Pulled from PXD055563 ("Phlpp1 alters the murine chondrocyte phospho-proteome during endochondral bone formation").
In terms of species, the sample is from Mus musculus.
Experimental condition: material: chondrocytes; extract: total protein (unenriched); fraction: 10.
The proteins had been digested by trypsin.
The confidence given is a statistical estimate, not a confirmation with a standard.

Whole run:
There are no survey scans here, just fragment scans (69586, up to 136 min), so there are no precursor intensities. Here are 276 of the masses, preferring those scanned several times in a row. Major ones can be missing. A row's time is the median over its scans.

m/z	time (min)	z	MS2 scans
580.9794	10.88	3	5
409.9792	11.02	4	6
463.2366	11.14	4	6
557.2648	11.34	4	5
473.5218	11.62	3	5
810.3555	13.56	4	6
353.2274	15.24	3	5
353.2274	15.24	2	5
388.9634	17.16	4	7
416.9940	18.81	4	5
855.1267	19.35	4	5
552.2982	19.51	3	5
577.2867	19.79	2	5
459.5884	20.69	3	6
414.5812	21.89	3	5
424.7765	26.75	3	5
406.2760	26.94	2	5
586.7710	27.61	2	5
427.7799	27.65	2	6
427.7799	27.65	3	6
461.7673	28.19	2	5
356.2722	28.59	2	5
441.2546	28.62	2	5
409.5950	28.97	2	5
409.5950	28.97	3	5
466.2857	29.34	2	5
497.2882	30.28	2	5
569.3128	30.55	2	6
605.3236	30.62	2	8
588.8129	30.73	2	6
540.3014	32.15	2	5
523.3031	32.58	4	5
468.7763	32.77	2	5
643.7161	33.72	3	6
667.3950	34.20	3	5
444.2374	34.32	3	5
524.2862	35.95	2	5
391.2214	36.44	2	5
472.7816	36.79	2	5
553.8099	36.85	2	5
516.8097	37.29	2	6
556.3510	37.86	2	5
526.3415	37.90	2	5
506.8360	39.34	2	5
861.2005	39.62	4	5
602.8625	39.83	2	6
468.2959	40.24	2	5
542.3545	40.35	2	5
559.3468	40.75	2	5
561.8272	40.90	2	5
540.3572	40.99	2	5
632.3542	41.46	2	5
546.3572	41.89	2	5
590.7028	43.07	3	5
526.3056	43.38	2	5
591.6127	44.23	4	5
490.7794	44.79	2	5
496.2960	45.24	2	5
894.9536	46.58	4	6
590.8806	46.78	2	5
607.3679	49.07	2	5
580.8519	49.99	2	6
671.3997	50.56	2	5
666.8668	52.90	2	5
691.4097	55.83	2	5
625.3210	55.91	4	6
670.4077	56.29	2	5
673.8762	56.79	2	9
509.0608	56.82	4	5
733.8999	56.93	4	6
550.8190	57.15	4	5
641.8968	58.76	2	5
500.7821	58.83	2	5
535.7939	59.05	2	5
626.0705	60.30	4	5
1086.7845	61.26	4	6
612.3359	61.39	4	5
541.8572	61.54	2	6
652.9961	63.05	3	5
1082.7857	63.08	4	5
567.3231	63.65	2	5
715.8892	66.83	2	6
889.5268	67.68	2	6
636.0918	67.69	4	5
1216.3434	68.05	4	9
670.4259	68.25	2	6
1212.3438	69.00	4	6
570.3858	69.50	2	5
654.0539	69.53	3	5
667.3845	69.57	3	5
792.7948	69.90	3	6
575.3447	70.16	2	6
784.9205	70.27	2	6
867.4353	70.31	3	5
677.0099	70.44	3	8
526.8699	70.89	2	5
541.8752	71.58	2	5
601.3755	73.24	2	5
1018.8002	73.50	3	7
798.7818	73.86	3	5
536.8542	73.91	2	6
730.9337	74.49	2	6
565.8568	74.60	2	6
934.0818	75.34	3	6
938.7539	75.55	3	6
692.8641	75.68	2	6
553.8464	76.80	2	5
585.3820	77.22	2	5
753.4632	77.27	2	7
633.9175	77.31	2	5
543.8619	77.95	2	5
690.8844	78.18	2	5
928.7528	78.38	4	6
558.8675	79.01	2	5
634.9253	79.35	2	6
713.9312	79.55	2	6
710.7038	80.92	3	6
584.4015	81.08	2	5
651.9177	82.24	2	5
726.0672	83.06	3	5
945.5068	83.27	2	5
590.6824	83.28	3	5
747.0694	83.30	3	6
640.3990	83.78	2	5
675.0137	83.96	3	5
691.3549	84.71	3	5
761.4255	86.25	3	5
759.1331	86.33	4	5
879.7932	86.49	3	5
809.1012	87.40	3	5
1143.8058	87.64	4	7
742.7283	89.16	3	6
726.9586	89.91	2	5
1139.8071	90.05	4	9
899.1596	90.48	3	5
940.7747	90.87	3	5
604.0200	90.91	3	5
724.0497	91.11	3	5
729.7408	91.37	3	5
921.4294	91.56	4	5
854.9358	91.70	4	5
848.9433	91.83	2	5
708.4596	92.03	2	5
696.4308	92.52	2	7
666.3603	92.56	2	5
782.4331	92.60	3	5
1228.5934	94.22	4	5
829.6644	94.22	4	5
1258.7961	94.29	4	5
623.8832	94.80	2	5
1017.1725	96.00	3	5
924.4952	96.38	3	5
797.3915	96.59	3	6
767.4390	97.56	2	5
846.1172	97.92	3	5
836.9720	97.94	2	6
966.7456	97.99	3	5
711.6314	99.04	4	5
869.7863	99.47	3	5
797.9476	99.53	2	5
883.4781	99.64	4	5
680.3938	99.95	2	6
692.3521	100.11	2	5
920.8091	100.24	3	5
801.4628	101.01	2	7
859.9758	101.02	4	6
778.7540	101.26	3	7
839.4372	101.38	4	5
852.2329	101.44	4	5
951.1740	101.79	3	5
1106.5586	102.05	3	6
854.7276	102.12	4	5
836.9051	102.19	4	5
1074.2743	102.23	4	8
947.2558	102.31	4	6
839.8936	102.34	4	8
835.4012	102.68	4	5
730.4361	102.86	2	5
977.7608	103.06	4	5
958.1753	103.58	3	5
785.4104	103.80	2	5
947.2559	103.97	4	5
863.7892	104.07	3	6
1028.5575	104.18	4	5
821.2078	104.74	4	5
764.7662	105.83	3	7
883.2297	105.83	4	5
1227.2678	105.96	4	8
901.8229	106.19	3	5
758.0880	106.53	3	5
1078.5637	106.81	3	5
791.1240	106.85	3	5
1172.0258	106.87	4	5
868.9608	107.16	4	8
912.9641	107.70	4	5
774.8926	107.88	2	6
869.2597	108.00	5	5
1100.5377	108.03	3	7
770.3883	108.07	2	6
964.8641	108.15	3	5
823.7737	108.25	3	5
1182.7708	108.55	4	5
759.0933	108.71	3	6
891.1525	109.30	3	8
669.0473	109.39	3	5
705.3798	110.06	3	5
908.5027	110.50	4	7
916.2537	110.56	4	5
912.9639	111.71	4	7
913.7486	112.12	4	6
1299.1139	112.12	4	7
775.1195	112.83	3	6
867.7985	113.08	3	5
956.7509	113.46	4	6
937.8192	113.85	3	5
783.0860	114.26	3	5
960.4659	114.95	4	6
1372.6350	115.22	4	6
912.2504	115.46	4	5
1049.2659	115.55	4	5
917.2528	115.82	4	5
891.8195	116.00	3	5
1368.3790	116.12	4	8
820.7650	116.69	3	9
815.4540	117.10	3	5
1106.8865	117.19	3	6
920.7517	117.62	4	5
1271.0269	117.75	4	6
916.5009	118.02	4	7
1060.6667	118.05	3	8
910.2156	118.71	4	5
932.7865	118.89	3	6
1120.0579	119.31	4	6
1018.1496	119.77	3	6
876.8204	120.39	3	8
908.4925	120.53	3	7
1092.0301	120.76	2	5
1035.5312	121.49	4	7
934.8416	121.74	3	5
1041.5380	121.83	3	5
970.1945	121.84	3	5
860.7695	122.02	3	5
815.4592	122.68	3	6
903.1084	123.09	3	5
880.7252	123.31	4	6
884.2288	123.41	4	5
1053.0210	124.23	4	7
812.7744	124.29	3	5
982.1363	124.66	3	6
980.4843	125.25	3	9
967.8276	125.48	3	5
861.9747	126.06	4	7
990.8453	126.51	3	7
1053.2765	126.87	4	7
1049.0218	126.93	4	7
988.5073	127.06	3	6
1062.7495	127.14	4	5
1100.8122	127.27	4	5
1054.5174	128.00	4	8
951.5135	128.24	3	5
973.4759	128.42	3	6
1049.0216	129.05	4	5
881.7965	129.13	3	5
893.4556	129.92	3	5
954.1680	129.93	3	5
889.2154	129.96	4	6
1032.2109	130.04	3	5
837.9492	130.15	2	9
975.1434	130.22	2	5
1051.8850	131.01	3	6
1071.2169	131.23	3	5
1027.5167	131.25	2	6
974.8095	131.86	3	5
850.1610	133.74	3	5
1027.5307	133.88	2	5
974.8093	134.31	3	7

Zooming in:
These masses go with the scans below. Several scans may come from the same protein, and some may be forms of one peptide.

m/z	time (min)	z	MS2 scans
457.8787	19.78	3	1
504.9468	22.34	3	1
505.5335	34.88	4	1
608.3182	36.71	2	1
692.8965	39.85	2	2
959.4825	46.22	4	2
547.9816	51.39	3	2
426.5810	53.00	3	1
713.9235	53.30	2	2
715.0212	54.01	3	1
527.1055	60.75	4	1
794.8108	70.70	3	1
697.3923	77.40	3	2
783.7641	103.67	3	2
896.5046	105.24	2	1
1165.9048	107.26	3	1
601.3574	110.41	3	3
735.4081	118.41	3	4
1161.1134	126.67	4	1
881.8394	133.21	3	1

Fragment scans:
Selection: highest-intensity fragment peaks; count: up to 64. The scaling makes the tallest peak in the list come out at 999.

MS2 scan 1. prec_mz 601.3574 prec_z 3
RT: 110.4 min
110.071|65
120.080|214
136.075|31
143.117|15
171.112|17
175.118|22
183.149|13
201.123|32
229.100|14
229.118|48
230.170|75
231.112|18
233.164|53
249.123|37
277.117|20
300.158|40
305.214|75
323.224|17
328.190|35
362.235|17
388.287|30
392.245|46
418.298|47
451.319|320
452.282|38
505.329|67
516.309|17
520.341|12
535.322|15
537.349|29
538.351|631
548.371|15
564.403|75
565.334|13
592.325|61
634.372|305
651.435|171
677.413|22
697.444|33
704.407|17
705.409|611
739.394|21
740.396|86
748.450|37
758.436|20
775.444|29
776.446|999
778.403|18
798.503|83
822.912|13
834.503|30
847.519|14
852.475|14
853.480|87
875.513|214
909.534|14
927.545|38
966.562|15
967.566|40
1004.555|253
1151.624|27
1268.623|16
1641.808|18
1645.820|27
Interpreted peaks: 451.319 is y1; 538.351 is y2; 651.435 is y3; 798.503 is y4; 927.545 is y5; 392.245 is b1; 505.329 is b2; 634.372 is b3; 705.409 is b4; 776.446 is b5; 875.513 is b6; 1004.555 is b7; 1151.624 is b8; 520.341 is y2-H2O; 909.534 is y5-H2O; 758.436 is b5-H2O; 677.413 is a4; 748.450 is a5; 847.519 is a6; 143.117 is internal-AV-CO; 171.112 is internal-AV; 201.123 is internal-IS; 229.118 is internal-VE; 249.123 is internal-EF-CO; 277.117 is internal-EF; 120.080 is imm. F; 305.214 is intact tag
Rank 1: [TMTpro]-SIEAAVEFISK[TMTpro] 99%

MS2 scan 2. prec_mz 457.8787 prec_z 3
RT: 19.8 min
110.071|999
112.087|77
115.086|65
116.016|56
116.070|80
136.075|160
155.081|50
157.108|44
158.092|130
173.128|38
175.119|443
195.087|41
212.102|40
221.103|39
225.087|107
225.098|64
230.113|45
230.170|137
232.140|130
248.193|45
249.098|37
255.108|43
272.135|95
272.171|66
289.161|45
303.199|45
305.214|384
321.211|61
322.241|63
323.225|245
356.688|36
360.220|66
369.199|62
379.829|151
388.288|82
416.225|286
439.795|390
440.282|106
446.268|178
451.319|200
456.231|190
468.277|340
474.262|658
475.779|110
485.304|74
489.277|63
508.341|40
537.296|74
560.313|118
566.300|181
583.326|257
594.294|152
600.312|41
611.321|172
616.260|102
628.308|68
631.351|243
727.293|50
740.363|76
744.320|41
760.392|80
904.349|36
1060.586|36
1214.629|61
Interpreted peaks: 175.119 is y1; 232.140 is y2; 369.199 is y3; 456.231 is y4; 616.260 is y5; 744.320 is y6; 904.349 is y7; 468.277 is b1; 628.308 is b2; 157.108 is y1-H2O; 158.092 is y1-NH3; 727.293 is y6-NH3; 440.282 is a1; 600.312 is a2; 110.071 is imm. H; 112.087 is imm. R-NH3; 136.075 is imm. Y; 305.214 is intact tag
Rank 1: [TMTpro]-YC[Carbamidomethyl]QC[Carbamidomethyl]SHGR 99%

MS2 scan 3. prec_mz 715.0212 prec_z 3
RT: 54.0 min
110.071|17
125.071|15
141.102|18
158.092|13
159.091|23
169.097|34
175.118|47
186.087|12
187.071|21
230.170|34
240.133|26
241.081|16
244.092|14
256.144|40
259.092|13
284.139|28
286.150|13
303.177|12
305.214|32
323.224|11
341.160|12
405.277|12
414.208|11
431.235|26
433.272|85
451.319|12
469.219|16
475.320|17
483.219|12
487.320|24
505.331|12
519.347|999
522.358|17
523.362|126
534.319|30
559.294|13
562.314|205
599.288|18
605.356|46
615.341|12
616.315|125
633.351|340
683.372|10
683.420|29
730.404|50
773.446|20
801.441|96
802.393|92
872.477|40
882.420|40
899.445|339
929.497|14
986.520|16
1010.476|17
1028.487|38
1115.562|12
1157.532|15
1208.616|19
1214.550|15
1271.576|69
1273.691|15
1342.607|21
Interpreted peaks: 175.118 is y1; 303.177 is y2; 431.235 is y3; 559.294 is y4; 616.315 is y5; 802.393 is y6; 899.445 is y7; 1028.487 is y8; 1157.532 is y9; 1214.550 is y10; 1271.576 is y11; 1342.607 is y12; 433.272 is b1; 562.314 is b2; 633.351 is b3; 730.404 is b4; 801.441 is b5; 872.477 is b6; 929.497 is b7; 986.520 is b8; 1115.562 is b9; 158.092 is y1-NH3; 286.150 is y2-NH3; 414.208 is y3-NH3; 599.288 is y5-NH3; 882.420 is y7-NH3; 1010.476 is y8-H2O; 615.341 is b3-H2O; 405.277 is a1; 534.319 is a2; 605.356 is a3; 773.446 is a5; 141.102 is internal-AP-CO; 169.097 is internal-AP; 186.087 is internal-GQ; 187.071 is internal-GE; 240.133 is internal-APA; 241.081 is internal-EE-H2O; 244.092 is internal-GGE; 256.144 is internal-PW-CO; 259.092 is internal-EE; 284.139 is internal-PW; 341.160 is internal-PWG; 469.219 is internal-PWGQ; 483.219 is internal-PAAGGE; 159.091 is imm. W; 305.214 is intact tag
Rank 1: [TMTpro]-QEAPAAGGEEPWGQQQR 99%

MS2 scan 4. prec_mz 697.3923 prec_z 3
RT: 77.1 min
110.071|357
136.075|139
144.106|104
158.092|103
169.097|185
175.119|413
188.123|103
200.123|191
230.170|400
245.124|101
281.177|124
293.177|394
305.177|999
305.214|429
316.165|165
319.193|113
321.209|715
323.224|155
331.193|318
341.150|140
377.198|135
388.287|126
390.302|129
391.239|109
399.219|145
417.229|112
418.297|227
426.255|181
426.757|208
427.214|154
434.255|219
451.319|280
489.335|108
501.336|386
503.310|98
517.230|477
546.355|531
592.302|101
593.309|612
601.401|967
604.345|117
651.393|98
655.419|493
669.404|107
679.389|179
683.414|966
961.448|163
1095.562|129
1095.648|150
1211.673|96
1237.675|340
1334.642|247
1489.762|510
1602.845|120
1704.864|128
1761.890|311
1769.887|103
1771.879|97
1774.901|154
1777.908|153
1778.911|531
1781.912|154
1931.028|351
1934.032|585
Interpreted peaks: 175.119 is y1; 188.123 is y3 2+; 601.401 is y5; 1095.562 is y9; 434.255 is b1; 1211.673 is b5; 1489.762 is b7; 1602.845 is b8; 158.092 is y1-NH3; 245.124 is y2-NH3; 136.075 is imm. Y; 305.214 is intact tag
Rank 1: [TMTpro]-EK[TMTpro]EESYDLILSR 99%

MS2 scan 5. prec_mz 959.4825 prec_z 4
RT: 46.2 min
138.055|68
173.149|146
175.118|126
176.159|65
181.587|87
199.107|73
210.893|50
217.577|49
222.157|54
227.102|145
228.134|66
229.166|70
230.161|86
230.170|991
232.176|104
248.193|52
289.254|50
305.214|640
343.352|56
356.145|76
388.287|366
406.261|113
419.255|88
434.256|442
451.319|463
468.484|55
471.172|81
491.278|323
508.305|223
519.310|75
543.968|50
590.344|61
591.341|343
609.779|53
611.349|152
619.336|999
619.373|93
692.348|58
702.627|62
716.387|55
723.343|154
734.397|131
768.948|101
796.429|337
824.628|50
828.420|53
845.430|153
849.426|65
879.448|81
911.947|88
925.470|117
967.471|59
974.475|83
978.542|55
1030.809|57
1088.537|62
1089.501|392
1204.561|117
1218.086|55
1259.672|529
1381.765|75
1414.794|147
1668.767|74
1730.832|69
Interpreted peaks: 451.319 is y1; 611.349 is y2; 796.429 is y4; 925.470 is y5; 1414.794 is y7; 434.256 is b1; 491.278 is b2; 619.336 is b3; 716.387 is b4; 845.430 is b5; 974.475 is b6; 1089.501 is b7; 911.947 is b11 2+; 967.471 is b12-NH3 2+; 406.261 is a1; 591.341 is a3; 199.107 is internal-PE-CO; 227.102 is internal-PE; 356.145 is internal-PEE; 471.172 is internal-PEED; 619.373 is internal-GK[TMTpro]E; 734.397 is internal-EDGK[TMTpro]; 305.214 is intact tag
Rank 1: [TMTpro]-EGQPEEDGK[TMTpro]EDQPEEDGK[TMTpro]EGQC[Carbamidomethyl]K[TMTpro] 99%

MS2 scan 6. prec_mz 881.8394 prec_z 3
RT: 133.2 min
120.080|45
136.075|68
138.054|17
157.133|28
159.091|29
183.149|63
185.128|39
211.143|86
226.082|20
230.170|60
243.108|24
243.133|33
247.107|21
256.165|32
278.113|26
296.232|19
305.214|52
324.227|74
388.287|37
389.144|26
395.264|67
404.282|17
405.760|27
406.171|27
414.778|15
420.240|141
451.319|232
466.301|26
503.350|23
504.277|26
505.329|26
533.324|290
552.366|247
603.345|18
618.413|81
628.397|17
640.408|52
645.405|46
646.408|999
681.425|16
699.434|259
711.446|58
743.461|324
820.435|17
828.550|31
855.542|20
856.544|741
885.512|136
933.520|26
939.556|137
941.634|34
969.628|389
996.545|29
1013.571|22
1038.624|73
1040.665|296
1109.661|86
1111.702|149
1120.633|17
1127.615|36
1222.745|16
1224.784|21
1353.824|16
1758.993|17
Interpreted peaks: 451.319 is y1; 552.366 is y2; 699.434 is y3; 885.512 is y4; 1013.571 is y5; 1127.615 is y6; 420.240 is b1; 533.324 is b2; 646.408 is b3; 743.461 is b4; 856.544 is b5; 969.628 is b6; 1040.665 is b7; 1111.702 is b8; 1224.784 is b9; 1353.824 is b10; 1758.993 is b13; 681.425 is y3-H2O; 996.545 is y5-NH3; 628.397 is b3-H2O; 505.329 is a2; 618.413 is a3; 828.550 is a5; 941.634 is a6; 157.133 is internal-IA-CO; 183.149 is internal-IP-CO; 185.128 is internal-IA; 211.143 is internal-IP; 243.108 is internal-NQ; 243.133 is internal-LE; 256.165 is internal-IAA; 278.113 is internal-YN; 324.227 is internal-LIP; 395.264 is internal-PIIA; 406.171 is internal-YNQ; 466.301 is internal-PIIAA; 120.080 is imm. F; 136.075 is imm. Y; 159.091 is imm. W; 305.214 is intact tag
Rank 1: [TMTpro]-DLIPIIAALEYNQWFTK[TMTpro] 99%

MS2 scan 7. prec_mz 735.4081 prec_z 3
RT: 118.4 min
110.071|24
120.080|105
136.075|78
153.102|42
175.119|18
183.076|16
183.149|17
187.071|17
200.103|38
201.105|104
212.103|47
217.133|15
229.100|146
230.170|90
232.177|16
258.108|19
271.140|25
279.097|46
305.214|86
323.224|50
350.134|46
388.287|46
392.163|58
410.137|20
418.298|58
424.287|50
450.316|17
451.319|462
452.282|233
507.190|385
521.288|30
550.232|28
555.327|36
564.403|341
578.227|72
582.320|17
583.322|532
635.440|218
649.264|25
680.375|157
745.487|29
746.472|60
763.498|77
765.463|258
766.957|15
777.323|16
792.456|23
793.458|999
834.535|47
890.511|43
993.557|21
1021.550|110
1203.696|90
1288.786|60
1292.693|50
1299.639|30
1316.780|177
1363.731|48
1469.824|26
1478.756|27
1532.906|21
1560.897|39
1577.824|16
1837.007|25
Interpreted peaks: 451.319 is y1; 564.403 is y2; 635.440 is y3; 763.498 is y4; 834.535 is y5; 452.282 is b1; 583.322 is b2; 680.375 is b3; 793.458 is b4; 890.511 is b5; 1021.550 is b6; 1299.639 is b8; 745.487 is y4-H2O; 746.472 is y4-NH3; 424.287 is a1; 555.327 is a2; 765.463 is a4; 993.557 is a6; 187.071 is internal-DA; 200.103 is internal-AQ; 201.105 is internal-MP-CO; 229.100 is internal-MP; 258.108 is internal-DAA; 271.140 is internal-AAQ; 279.097 is internal-YD; 350.134 is internal-YDA; 392.163 is internal-PMY; 410.137 is internal-MYD; 507.190 is internal-PMYD; 578.227 is internal-PMYDA; 649.264 is internal-PMYDAA; 120.080 is imm. F; 136.075 is imm. Y; 305.214 is intact tag
Rank 1: [TMTpro]-FMPIPMYDAAQALK[TMTpro] 99%

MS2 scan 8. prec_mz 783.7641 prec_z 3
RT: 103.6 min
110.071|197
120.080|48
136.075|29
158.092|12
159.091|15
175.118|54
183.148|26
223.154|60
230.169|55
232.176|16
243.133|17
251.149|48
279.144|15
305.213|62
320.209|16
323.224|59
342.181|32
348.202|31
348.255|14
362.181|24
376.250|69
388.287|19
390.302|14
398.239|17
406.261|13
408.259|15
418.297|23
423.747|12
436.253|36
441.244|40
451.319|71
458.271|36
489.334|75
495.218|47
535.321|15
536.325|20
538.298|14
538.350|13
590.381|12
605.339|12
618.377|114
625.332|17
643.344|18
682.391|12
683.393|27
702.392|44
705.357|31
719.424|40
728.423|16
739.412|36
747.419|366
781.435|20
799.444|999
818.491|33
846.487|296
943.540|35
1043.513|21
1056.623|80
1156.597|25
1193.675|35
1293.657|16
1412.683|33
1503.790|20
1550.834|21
Interpreted peaks: 175.118 is y1; 458.271 is y4; 605.339 is y5; 702.392 is y6; 799.444 is y7; 1043.513 is y9; 1156.597 is y10; 1293.657 is y11; 1503.790 is y13; 376.250 is b1; 489.334 is b2; 618.377 is b3; 747.419 is b4; 846.487 is b5; 943.540 is b6; 1056.623 is b7; 1193.675 is b8; 1550.834 is b11; 158.092 is y1-NH3; 441.244 is y4-NH3; 781.435 is y7-H2O; 348.255 is a1; 590.381 is a3; 719.424 is a4; 818.491 is a5; 223.154 is internal-IH-CO; 243.133 is internal-LE; 251.149 is internal-IH; 342.181 is internal-PPF; 348.202 is internal-PIH; 495.218 is internal-HIED; 625.332 is internal-PPFPSV; 705.357 is internal-PIHIED; 110.071 is imm. H; 120.080 is imm. F; 305.213 is intact tag
Rank 1: [TMTpro]-ALEEVPIHIEDPPFPSVR 99%

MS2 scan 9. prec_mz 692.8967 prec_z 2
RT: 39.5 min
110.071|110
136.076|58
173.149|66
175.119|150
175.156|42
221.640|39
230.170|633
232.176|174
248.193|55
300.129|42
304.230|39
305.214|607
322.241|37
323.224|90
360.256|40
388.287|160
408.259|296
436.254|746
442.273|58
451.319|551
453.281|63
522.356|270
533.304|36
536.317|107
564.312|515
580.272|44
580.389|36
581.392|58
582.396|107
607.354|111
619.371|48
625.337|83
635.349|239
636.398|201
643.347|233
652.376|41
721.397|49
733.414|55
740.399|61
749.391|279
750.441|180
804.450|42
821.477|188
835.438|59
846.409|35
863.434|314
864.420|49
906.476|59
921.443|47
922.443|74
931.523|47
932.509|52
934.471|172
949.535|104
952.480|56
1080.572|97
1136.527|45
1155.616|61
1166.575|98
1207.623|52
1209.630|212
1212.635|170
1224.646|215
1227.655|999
Interpreted peaks: 451.319 is y1; 522.356 is y2; 636.398 is y3; 750.441 is y4; 821.477 is y5; 949.535 is y6; 436.254 is b1; 564.312 is b2; 635.349 is b3; 749.391 is b4; 863.434 is b5; 934.471 is b6; 619.371 is y3-NH3; 733.414 is y4-NH3; 804.450 is y5-NH3; 932.509 is y6-NH3; 846.409 is b5-NH3; 408.259 is a1; 536.317 is a2; 607.354 is a3; 721.397 is a4; 835.438 is a5; 906.476 is a6; 300.129 is internal-ANN; 305.214 is intact tag
Rank 1: [TMTpro]-MQANNAK[TMTpro] 99%

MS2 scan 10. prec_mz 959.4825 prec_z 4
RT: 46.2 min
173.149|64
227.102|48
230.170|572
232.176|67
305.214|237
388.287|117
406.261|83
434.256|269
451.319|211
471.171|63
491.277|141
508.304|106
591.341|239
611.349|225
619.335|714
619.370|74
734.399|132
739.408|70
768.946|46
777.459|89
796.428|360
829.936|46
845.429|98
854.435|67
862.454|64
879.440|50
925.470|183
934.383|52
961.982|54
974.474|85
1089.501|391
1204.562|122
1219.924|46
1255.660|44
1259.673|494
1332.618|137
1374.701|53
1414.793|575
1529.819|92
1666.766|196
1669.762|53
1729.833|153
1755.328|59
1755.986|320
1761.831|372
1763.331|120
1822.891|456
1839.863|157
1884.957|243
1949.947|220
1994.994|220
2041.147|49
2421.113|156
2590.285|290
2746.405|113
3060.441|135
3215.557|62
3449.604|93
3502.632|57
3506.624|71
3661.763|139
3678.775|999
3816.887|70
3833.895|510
Same precursor as scan 5 and at about the same time. The peaks in common include that scan's b5, b6, b7, y1, y2, y4, y5 and y7.
Interpreted peaks: 451.319 is y1; 611.349 is y2; 739.408 is y3; 796.428 is y4; 925.470 is y5; 1414.793 is y7; 1529.819 is y8; 829.936 is y9 2+; 1884.957 is y11; 2746.405 is y16; 434.256 is b1; 491.277 is b2; 619.335 is b3; 845.429 is b5; 974.474 is b6; 1089.501 is b7; 854.435 is b10 2+; 1822.891 is b11; 2421.113 is b16; 1994.994 is y12-H2O; 406.261 is a1; 591.341 is a3; 227.102 is internal-PE; 471.171 is internal-PEED; 619.370 is internal-GK[TMTpro]E; 734.399 is internal-EDGK[TMTpro]; 305.214 is intact tag
Rank 1: [TMTpro]-EGQPEEDGK[TMTpro]EDQPEEDGK[TMTpro]EGQC[Carbamidomethyl]K[TMTpro] 99%

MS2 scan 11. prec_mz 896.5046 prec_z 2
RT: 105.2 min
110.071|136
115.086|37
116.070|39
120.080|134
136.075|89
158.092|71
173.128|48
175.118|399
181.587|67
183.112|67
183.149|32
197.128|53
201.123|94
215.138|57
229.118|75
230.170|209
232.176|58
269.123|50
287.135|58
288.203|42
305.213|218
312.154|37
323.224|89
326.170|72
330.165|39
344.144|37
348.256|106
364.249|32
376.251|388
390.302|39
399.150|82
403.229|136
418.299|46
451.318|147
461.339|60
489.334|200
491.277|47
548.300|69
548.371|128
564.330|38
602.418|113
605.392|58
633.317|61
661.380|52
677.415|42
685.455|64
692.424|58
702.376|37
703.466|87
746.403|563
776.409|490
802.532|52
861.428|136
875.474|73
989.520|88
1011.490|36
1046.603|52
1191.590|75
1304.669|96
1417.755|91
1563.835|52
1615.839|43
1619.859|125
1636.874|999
Interpreted peaks: 175.118 is y1; 403.229 is y3; 633.317 is y5; 746.403 is y6; 861.428 is y7; 376.251 is b1; 489.334 is b2; 602.418 is b3; 703.466 is b4; 802.532 is b5; 1046.603 is b7; 158.092 is y1-NH3; 287.135 is y2-NH3; 685.455 is b4-H2O; 348.256 is a1; 461.339 is a2; 312.154 is internal-TVE-H2O; 330.165 is internal-TVE; 344.144 is internal-VED; 305.213 is intact tag
Rank 1: [TMTpro]-AILTVEDLTEVER 99%

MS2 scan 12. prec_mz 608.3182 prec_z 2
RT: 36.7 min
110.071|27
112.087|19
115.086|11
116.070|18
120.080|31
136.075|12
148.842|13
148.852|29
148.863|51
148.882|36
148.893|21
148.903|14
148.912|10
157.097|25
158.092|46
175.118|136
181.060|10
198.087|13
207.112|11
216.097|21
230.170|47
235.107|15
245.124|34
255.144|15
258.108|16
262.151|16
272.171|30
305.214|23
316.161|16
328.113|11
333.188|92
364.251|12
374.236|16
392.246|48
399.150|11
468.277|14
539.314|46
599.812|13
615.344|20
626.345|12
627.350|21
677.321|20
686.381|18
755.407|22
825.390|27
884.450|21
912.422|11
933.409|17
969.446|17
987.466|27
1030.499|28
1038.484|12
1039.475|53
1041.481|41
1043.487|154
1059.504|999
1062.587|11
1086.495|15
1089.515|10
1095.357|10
Interpreted peaks: 175.118 is y1; 262.151 is y2; 333.188 is y3; 677.321 is y6; 392.246 is b1; 539.314 is b2; 626.345 is b3; 158.092 is y1-NH3; 245.124 is y2-NH3; 316.161 is y3-NH3; 364.251 is a1; 112.087 is imm. R-NH3; 120.080 is imm. F; 305.214 is intact tag
Rank 1: [TMTpro]-SFSQEASR 99%

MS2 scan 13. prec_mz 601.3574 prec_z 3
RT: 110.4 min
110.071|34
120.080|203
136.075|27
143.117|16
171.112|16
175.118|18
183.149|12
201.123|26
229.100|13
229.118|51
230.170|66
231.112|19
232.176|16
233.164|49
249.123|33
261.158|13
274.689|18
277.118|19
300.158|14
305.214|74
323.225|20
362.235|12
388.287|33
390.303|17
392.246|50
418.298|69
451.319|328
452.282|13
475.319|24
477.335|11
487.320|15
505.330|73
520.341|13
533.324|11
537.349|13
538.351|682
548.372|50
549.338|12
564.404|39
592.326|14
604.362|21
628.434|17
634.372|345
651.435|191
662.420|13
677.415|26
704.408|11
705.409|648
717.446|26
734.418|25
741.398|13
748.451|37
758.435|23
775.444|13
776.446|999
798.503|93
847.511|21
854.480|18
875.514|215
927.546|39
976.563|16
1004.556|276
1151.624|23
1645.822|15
The same precursor as scan 1 and at about the same time. Recurring here: that scan's b6, b7, b8, y1, y2, y3, y4 and y5.
Interpreted peaks: 451.319 is y1; 538.351 is y2; 651.435 is y3; 798.503 is y4; 927.546 is y5; 392.246 is b1; 505.330 is b2; 634.372 is b3; 705.409 is b4; 776.446 is b5; 875.514 is b6; 1004.556 is b7; 1151.624 is b8; 520.341 is y2-H2O; 487.320 is b2-H2O; 758.435 is b5-H2O; 477.335 is a2; 677.415 is a4; 748.451 is a5; 976.563 is a7; 143.117 is internal-AV-CO; 171.112 is internal-AV; 201.123 is internal-IS; 229.118 is internal-VE; 233.164 is internal-FI-CO; 249.123 is internal-EF-CO; 261.158 is internal-FI; 277.118 is internal-EF; 120.080 is imm. F; 305.214 is intact tag
Rank 1: [TMTpro]-SIEAAVEFISK[TMTpro] 99%

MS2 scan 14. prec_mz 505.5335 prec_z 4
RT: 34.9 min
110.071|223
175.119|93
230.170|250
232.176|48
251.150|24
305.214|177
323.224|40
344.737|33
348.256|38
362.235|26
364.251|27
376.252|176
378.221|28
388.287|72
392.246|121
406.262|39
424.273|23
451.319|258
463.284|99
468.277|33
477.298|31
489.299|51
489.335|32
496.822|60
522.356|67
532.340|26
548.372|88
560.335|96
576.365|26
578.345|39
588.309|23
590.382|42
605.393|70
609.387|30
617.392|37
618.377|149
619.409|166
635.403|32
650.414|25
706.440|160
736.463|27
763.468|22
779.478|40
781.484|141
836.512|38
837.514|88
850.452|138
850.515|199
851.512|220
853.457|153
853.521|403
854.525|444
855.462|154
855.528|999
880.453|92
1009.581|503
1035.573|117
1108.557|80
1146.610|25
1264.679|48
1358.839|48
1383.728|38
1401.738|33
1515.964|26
Interpreted peaks: 175.119 is y1; 736.463 is y3; 1035.573 is y6; 1264.679 is y8; 1401.738 is y9; 376.252 is b1; 618.377 is b3; 378.221 is b4 2+; 1146.610 is y7-NH3; 1383.728 is y9-H2O; 348.256 is a1; 477.298 is a2; 590.382 is a3; 110.071 is imm. H; 305.214 is intact tag
Rank 1: [TMTpro]-AEIHTQPSDK[TMTpro]ER 90%

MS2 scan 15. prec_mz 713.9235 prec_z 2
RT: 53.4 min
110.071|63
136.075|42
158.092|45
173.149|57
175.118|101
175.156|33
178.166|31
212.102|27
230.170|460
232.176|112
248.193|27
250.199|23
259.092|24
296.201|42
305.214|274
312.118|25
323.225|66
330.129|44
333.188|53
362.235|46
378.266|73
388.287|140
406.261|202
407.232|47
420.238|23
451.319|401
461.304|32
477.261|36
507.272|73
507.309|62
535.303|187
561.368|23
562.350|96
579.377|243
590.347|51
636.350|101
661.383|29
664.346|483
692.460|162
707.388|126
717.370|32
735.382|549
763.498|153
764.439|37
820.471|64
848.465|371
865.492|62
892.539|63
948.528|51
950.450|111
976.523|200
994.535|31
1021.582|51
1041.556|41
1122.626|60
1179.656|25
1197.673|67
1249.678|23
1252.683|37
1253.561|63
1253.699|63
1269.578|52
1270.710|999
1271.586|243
Interpreted peaks: 451.319 is y1; 579.377 is y2; 692.460 is y3; 763.498 is y4; 892.539 is y5; 1021.582 is y6; 406.261 is b1; 535.303 is b2; 664.346 is b3; 735.382 is b4; 848.465 is b5; 976.523 is b6; 561.368 is y2-H2O; 562.350 is y2-NH3; 717.370 is b4-H2O; 378.266 is a1; 507.309 is a2; 636.350 is a3; 707.388 is a4; 820.471 is a5; 948.528 is a6; 259.092 is internal-EE; 312.118 is internal-EEA-H2O; 330.129 is internal-EEA; 305.214 is intact tag
Rank 1: [TMTpro]-TEEALQK[TMTpro] 99%

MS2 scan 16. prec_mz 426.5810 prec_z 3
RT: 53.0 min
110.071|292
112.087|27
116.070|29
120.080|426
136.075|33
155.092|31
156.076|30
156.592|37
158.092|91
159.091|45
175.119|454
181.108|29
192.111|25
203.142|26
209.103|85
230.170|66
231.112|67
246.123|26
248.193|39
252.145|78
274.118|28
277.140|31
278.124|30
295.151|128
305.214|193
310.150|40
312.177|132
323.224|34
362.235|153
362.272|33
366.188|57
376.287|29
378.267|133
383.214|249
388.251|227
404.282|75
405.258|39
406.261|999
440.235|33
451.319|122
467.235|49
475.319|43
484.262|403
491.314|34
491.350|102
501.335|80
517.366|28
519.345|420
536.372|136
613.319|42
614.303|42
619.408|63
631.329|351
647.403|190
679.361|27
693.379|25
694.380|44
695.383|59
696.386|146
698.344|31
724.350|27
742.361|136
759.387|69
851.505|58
Interpreted peaks: 175.119 is y1; 312.177 is y2; 156.592 is y2 2+; 383.214 is y3; 192.111 is y3 2+; 484.262 is y4; 631.329 is y5; 759.387 is y6; 406.261 is b1; 519.345 is b2; 647.403 is b3; 158.092 is y1-NH3; 295.151 is y2-NH3; 366.188 is y3-NH3; 467.235 is y4-NH3; 613.319 is y5-H2O; 614.303 is y5-NH3; 742.361 is y6-NH3; 501.335 is b2-H2O; 378.267 is a1; 491.350 is a2; 619.408 is a3; 181.108 is internal-AH-CO; 209.103 is internal-AH; 310.150 is internal-TAH; 110.071 is imm. H; 112.087 is imm. R-NH3; 120.080 is imm. F; 305.214 is intact tag
Rank 1: [TMTpro]-TLQFTAHR 99%

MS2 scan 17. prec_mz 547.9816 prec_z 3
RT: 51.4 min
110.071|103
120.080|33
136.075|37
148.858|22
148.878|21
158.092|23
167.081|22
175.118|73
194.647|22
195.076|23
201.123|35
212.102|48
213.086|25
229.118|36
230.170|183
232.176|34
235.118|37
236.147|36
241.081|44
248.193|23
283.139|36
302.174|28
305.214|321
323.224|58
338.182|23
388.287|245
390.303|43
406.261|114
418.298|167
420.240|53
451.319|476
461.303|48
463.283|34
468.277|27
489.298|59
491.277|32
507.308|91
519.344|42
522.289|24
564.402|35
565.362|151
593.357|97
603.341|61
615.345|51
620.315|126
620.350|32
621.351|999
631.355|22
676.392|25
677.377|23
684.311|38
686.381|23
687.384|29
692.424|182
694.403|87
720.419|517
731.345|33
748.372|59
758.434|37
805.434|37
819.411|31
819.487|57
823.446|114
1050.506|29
Interpreted peaks: 451.319 is y1; 565.362 is y2; 694.403 is y3; 823.446 is y4; 406.261 is b1; 507.308 is b2; 621.351 is b3; 720.419 is b4; 819.487 is b5; 676.392 is y3-H2O; 677.377 is y3-NH3; 805.434 is y4-H2O; 489.298 is b2-H2O; 603.341 is b3-H2O; 593.357 is a3; 692.424 is a4; 201.123 is internal-VE-CO; 229.118 is internal-VE; 305.214 is intact tag
Rank 1: [TMTpro]-TTNVVEENK[TMTpro] 99%

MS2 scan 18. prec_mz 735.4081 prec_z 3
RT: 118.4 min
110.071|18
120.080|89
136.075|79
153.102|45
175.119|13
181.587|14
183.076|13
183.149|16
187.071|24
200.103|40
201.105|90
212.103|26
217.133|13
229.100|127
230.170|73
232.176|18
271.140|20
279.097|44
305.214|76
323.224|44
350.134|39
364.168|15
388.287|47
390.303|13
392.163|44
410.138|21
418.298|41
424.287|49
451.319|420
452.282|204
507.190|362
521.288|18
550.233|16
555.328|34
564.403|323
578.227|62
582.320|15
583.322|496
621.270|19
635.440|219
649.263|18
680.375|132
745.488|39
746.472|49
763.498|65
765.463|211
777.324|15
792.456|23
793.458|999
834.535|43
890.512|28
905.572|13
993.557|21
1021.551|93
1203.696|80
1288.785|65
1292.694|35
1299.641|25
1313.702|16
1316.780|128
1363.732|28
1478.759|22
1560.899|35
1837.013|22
The same precursor as scan 7 and at about the same time. Shared peaks include scan 7's b5, b6, b8, y1, y2, y3, y4 and y5.
Interpreted peaks: 451.319 is y1; 564.403 is y2; 635.440 is y3; 763.498 is y4; 834.535 is y5; 905.572 is y6; 452.282 is b1; 583.322 is b2; 680.375 is b3; 793.458 is b4; 890.512 is b5; 1021.551 is b6; 1299.641 is b8; 745.488 is y4-H2O; 746.472 is y4-NH3; 424.287 is a1; 555.328 is a2; 765.463 is a4; 993.557 is a6; 187.071 is internal-DA; 200.103 is internal-AQ; 201.105 is internal-MP-CO; 229.100 is internal-MP; 271.140 is internal-AAQ; 279.097 is internal-YD; 350.134 is internal-YDA; 392.163 is internal-PMY; 410.138 is internal-MYD; 507.190 is internal-PMYD; 578.227 is internal-PMYDA; 649.263 is internal-PMYDAA; 120.080 is imm. F; 136.075 is imm. Y; 305.214 is intact tag
Rank 1: [TMTpro]-FMPIPMYDAAQALK[TMTpro] 99%

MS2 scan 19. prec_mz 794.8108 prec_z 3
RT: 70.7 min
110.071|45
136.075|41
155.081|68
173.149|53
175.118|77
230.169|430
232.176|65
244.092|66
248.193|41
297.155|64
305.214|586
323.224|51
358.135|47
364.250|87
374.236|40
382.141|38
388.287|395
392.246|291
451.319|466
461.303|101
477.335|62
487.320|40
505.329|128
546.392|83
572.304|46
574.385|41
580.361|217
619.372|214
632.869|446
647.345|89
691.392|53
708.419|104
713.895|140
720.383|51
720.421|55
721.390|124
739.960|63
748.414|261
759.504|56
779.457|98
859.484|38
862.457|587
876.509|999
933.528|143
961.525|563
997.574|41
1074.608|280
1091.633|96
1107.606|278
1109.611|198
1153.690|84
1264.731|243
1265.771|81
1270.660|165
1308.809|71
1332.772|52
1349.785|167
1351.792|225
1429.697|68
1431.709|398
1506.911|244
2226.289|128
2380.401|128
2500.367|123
Interpreted peaks: 451.319 is y1; 580.361 is y2; 708.419 is y3; 779.457 is y4; 876.509 is y5; 1308.809 is y6; 392.246 is b1; 505.329 is b2; 619.372 is b3; 748.414 is b4; 862.457 is b5; 961.525 is b6; 1074.608 is b7; 1506.911 is b8; 691.392 is y3-NH3; 859.484 is y5-NH3; 487.320 is b2-H2O; 364.250 is a1; 477.335 is a2; 720.421 is a4; 933.528 is a6; 244.092 is internal-NE; 297.155 is internal-PAQ; 358.135 is internal-NEN; 546.392 is internal-LK[TMTpro]; 759.504 is internal-NVLK[TMTpro]; 305.214 is intact tag
Rank 1: [TMTpro]-SLNENVLK[TMTpro]PAQEK[TMTpro] 99%

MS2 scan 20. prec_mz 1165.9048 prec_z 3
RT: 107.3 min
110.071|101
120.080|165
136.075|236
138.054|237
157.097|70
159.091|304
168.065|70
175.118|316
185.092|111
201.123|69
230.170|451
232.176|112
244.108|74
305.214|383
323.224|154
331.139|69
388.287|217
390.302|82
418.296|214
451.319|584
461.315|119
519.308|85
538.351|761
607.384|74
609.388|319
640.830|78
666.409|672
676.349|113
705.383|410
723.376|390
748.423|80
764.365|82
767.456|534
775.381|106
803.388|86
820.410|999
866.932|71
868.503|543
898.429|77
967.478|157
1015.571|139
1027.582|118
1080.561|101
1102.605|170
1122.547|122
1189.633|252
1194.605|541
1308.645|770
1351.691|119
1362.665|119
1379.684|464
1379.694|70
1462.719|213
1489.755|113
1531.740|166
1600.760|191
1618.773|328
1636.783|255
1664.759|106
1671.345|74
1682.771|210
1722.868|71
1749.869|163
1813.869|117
Interpreted peaks: 451.319 is y1; 538.351 is y2; 609.388 is y3; 666.409 is y4; 767.456 is y5; 868.503 is y6; 1015.571 is y7; 1102.605 is y8; 1189.633 is y9; 461.315 is b1; 705.383 is b3; 820.410 is b4; 967.478 is b5; 1080.561 is b6; 1194.605 is b7; 1308.645 is b8; 1379.684 is b9; 1813.869 is b13; 803.388 is b4-NH3; 1362.665 is b9-NH3; 1462.719 is b10-CH4SO; 1636.783 is b12-CH4SO; 1682.771 is b12-H2O; 1749.869 is b13-CH4SO; 898.429 is b13-H2O 2+; 1351.691 is a9; 201.123 is internal-SL; 244.108 is internal-GW; 331.139 is internal-SGW; 120.080 is imm. F; 136.075 is imm. Y; 159.091 is imm. W; 305.214 is intact tag
Rank 1: [TMTpro]-REDDFLNNAM[Oxidation]SSLYSGWSSFTTGASK[TMTpro] 99%

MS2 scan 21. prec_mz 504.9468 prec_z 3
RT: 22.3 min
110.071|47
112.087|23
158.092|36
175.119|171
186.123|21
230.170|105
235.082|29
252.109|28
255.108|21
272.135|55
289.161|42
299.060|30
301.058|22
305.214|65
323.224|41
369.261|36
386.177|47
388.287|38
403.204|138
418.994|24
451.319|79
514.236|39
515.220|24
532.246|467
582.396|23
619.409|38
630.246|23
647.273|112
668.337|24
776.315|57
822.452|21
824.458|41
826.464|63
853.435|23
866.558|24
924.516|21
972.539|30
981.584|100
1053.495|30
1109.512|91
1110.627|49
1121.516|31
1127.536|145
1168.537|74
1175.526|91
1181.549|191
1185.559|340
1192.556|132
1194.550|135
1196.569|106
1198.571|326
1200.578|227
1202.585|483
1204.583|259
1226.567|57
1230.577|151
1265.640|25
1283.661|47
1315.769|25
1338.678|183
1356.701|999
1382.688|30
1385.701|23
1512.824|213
Interpreted peaks: 175.119 is y1; 289.161 is y2; 403.204 is y3; 532.246 is y4; 647.273 is y5; 776.315 is y6; 369.261 is b1 2+; 866.558 is b2; 981.584 is b3; 1110.627 is b4; 158.092 is y1-NH3; 272.135 is y2-NH3; 386.177 is y3-NH3; 514.236 is y4-H2O; 515.220 is y4-NH3; 630.246 is y5-NH3; 1512.824 is precursor; 112.087 is imm. R-NH3; 305.214 is intact tag
Rank 1: [TMTpro]-K[TMTpro]EDENNR 99%

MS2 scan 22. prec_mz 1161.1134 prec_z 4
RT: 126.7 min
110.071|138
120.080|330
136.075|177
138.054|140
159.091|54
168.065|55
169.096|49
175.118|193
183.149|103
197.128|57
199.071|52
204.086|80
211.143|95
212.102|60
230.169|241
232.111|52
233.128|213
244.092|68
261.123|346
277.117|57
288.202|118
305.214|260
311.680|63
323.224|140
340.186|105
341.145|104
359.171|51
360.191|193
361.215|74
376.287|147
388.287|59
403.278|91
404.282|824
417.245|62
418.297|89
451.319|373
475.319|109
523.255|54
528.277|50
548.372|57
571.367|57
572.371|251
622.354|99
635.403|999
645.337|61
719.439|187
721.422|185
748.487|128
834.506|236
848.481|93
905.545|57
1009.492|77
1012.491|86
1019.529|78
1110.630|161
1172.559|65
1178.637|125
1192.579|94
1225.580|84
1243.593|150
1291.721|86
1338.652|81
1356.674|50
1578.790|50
Interpreted peaks: 451.319 is y1; 635.403 is y3; 748.487 is y4; 475.319 is b2; 622.354 is b3; 721.422 is b4; 834.506 is b5; 905.545 is b6; 1178.637 is b9; 1291.721 is b10; 244.092 is internal-AGD; 340.186 is internal-PIE; 360.191 is internal-IM[Oxidation]V; 523.255 is internal-PYVY; 110.071 is imm. H; 136.075 is imm. Y; 305.214 is intact tag
Rank 1: [TMTpro]-GIM[Oxidation]VLAGDTLPIEVYC[Carbamidomethyl]HLPVLC[Carbamidomethyl]EDQNLPYVYIPSK[TMTpro] 90%

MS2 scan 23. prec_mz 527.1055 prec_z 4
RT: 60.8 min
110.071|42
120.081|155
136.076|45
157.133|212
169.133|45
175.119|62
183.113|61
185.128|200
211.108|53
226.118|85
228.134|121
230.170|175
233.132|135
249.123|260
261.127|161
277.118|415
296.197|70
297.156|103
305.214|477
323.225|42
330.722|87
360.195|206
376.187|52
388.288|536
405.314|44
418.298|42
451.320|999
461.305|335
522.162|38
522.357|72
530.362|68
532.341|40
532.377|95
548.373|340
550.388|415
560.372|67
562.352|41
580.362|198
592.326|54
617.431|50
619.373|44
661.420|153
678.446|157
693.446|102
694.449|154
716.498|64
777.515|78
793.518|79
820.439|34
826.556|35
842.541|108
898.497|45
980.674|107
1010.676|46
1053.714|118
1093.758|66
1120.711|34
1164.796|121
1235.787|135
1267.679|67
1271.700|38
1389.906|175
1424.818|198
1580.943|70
Interpreted peaks: 451.320 is y1; 548.373 is y2; 980.674 is y3; 1093.758 is y4; 1164.796 is y5; 1389.906 is y7; 185.128 is b2; 716.498 is b4; 530.362 is y2-H2O; 157.133 is a2; 297.156 is internal-PQA; 617.431 is internal-AIK[TMTpro]; 842.541 is internal-PQAIK[TMTpro]; 305.214 is intact tag
Rank 1: ALVK[TMTpro]PQAIK[TMTpro]PK[TMTpro] 99%

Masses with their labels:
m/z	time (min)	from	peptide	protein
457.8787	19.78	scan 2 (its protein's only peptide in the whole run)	[TMTpro]-YC[Carbamidomethyl]QC[Carbamidomethyl]SHGR	Scarf2 (rests on one peptide)
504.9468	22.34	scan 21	[TMTpro]-K[TMTpro]EDENNR	Hexim1
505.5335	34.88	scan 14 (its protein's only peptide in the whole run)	[TMTpro]-AEIHTQPSDK[TMTpro]ER	Uncharacterized protein (Q8BR82) (rests on one peptide)
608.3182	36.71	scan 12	[TMTpro]-SFSQEASR	Carmil1
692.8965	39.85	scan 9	[TMTpro]-MQANNAK[TMTpro]	Rpl29
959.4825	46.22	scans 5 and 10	[TMTpro]-EGQPEEDGK[TMTpro]EDQPEEDGK[TMTpro]EGQC[Carbamidomethyl]K[TMTpro]	Hmgn5
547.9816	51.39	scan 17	[TMTpro]-TTNVVEENK[TMTpro]	Hmgn5
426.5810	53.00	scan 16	[TMTpro]-TLQFTAHR	Arfgap1
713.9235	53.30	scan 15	[TMTpro]-TEEALQK[TMTpro]	Carmil1
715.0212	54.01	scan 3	[TMTpro]-QEAPAAGGEEPWGQQQR	Hexim1
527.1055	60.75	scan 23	ALVK[TMTpro]PQAIK[TMTpro]PK[TMTpro]	Rpl29
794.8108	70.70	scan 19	[TMTpro]-SLNENVLK[TMTpro]PAQEK[TMTpro]	Arfgap1
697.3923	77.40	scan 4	[TMTpro]-EK[TMTpro]EESYDLILSR	Gsta4
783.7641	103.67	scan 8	[TMTpro]-ALEEVPIHIEDPPFPSVR	Carmil1
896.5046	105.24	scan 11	[TMTpro]-AILTVEDLTEVER	Carmil1
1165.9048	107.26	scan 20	[TMTpro]-REDDFLNNAM[Oxidation]SSLYSGWSSFTTGASK[TMTpro]	Arfgap1
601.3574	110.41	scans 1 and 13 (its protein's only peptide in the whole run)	[TMTpro]-SIEAAVEFISK[TMTpro]	Lats1 (rests on one peptide)
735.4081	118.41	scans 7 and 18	[TMTpro]-FMPIPMYDAAQALK[TMTpro]	Carmil1
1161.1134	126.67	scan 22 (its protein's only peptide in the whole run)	[TMTpro]-GIM[Oxidation]VLAGDTLPIEVYC[Carbamidomethyl]HLPVLC[Carbamidomethyl]EDQNLPYVYIPSK[TMTpro]	Nhp2 (rests on one peptide)
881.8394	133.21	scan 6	[TMTpro]-DLIPIIAALEYNQWFTK[TMTpro]	Carmil1

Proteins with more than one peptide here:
- Scans 3 and 21: 2 peptides of Protein HEXIM1 (Hexim1, Q8R409). These scans cover residues 127-143 and 298-304 of its 356 residues.
- Scans 5, 10 and 17: 2 peptides of High mobility group nucleosome-binding domain-containing protein 5 (Hmgn5, Q9JL35). These scans cover residues 45-53 and 309-331 of its 406 residues.
- Scans 6, 7, 8, 11, 12, 15 and 18: 6 peptides of F-actin-uncapping protein LRRC16A (Carmil1, Q6EDY6). These scans cover residues 206-222, 635-648, 654-660, 898-910, 949-966 and 1326-1333 of its 1374 residues.
- Scans 9 and 23: 2 peptides of Large ribosomal subunit protein eL29 (Rpl29, P47915). These scans cover residues 57-63 and 74-84 of its 160 residues.
- Scans 16, 19 and 20: 3 peptides of ADP-ribosylation factor GTPase-activating protein 1 (Arfgap1, Q9EPJ9). These scans cover residues 141-148, 195-220 and 246-258 of its 414 residues.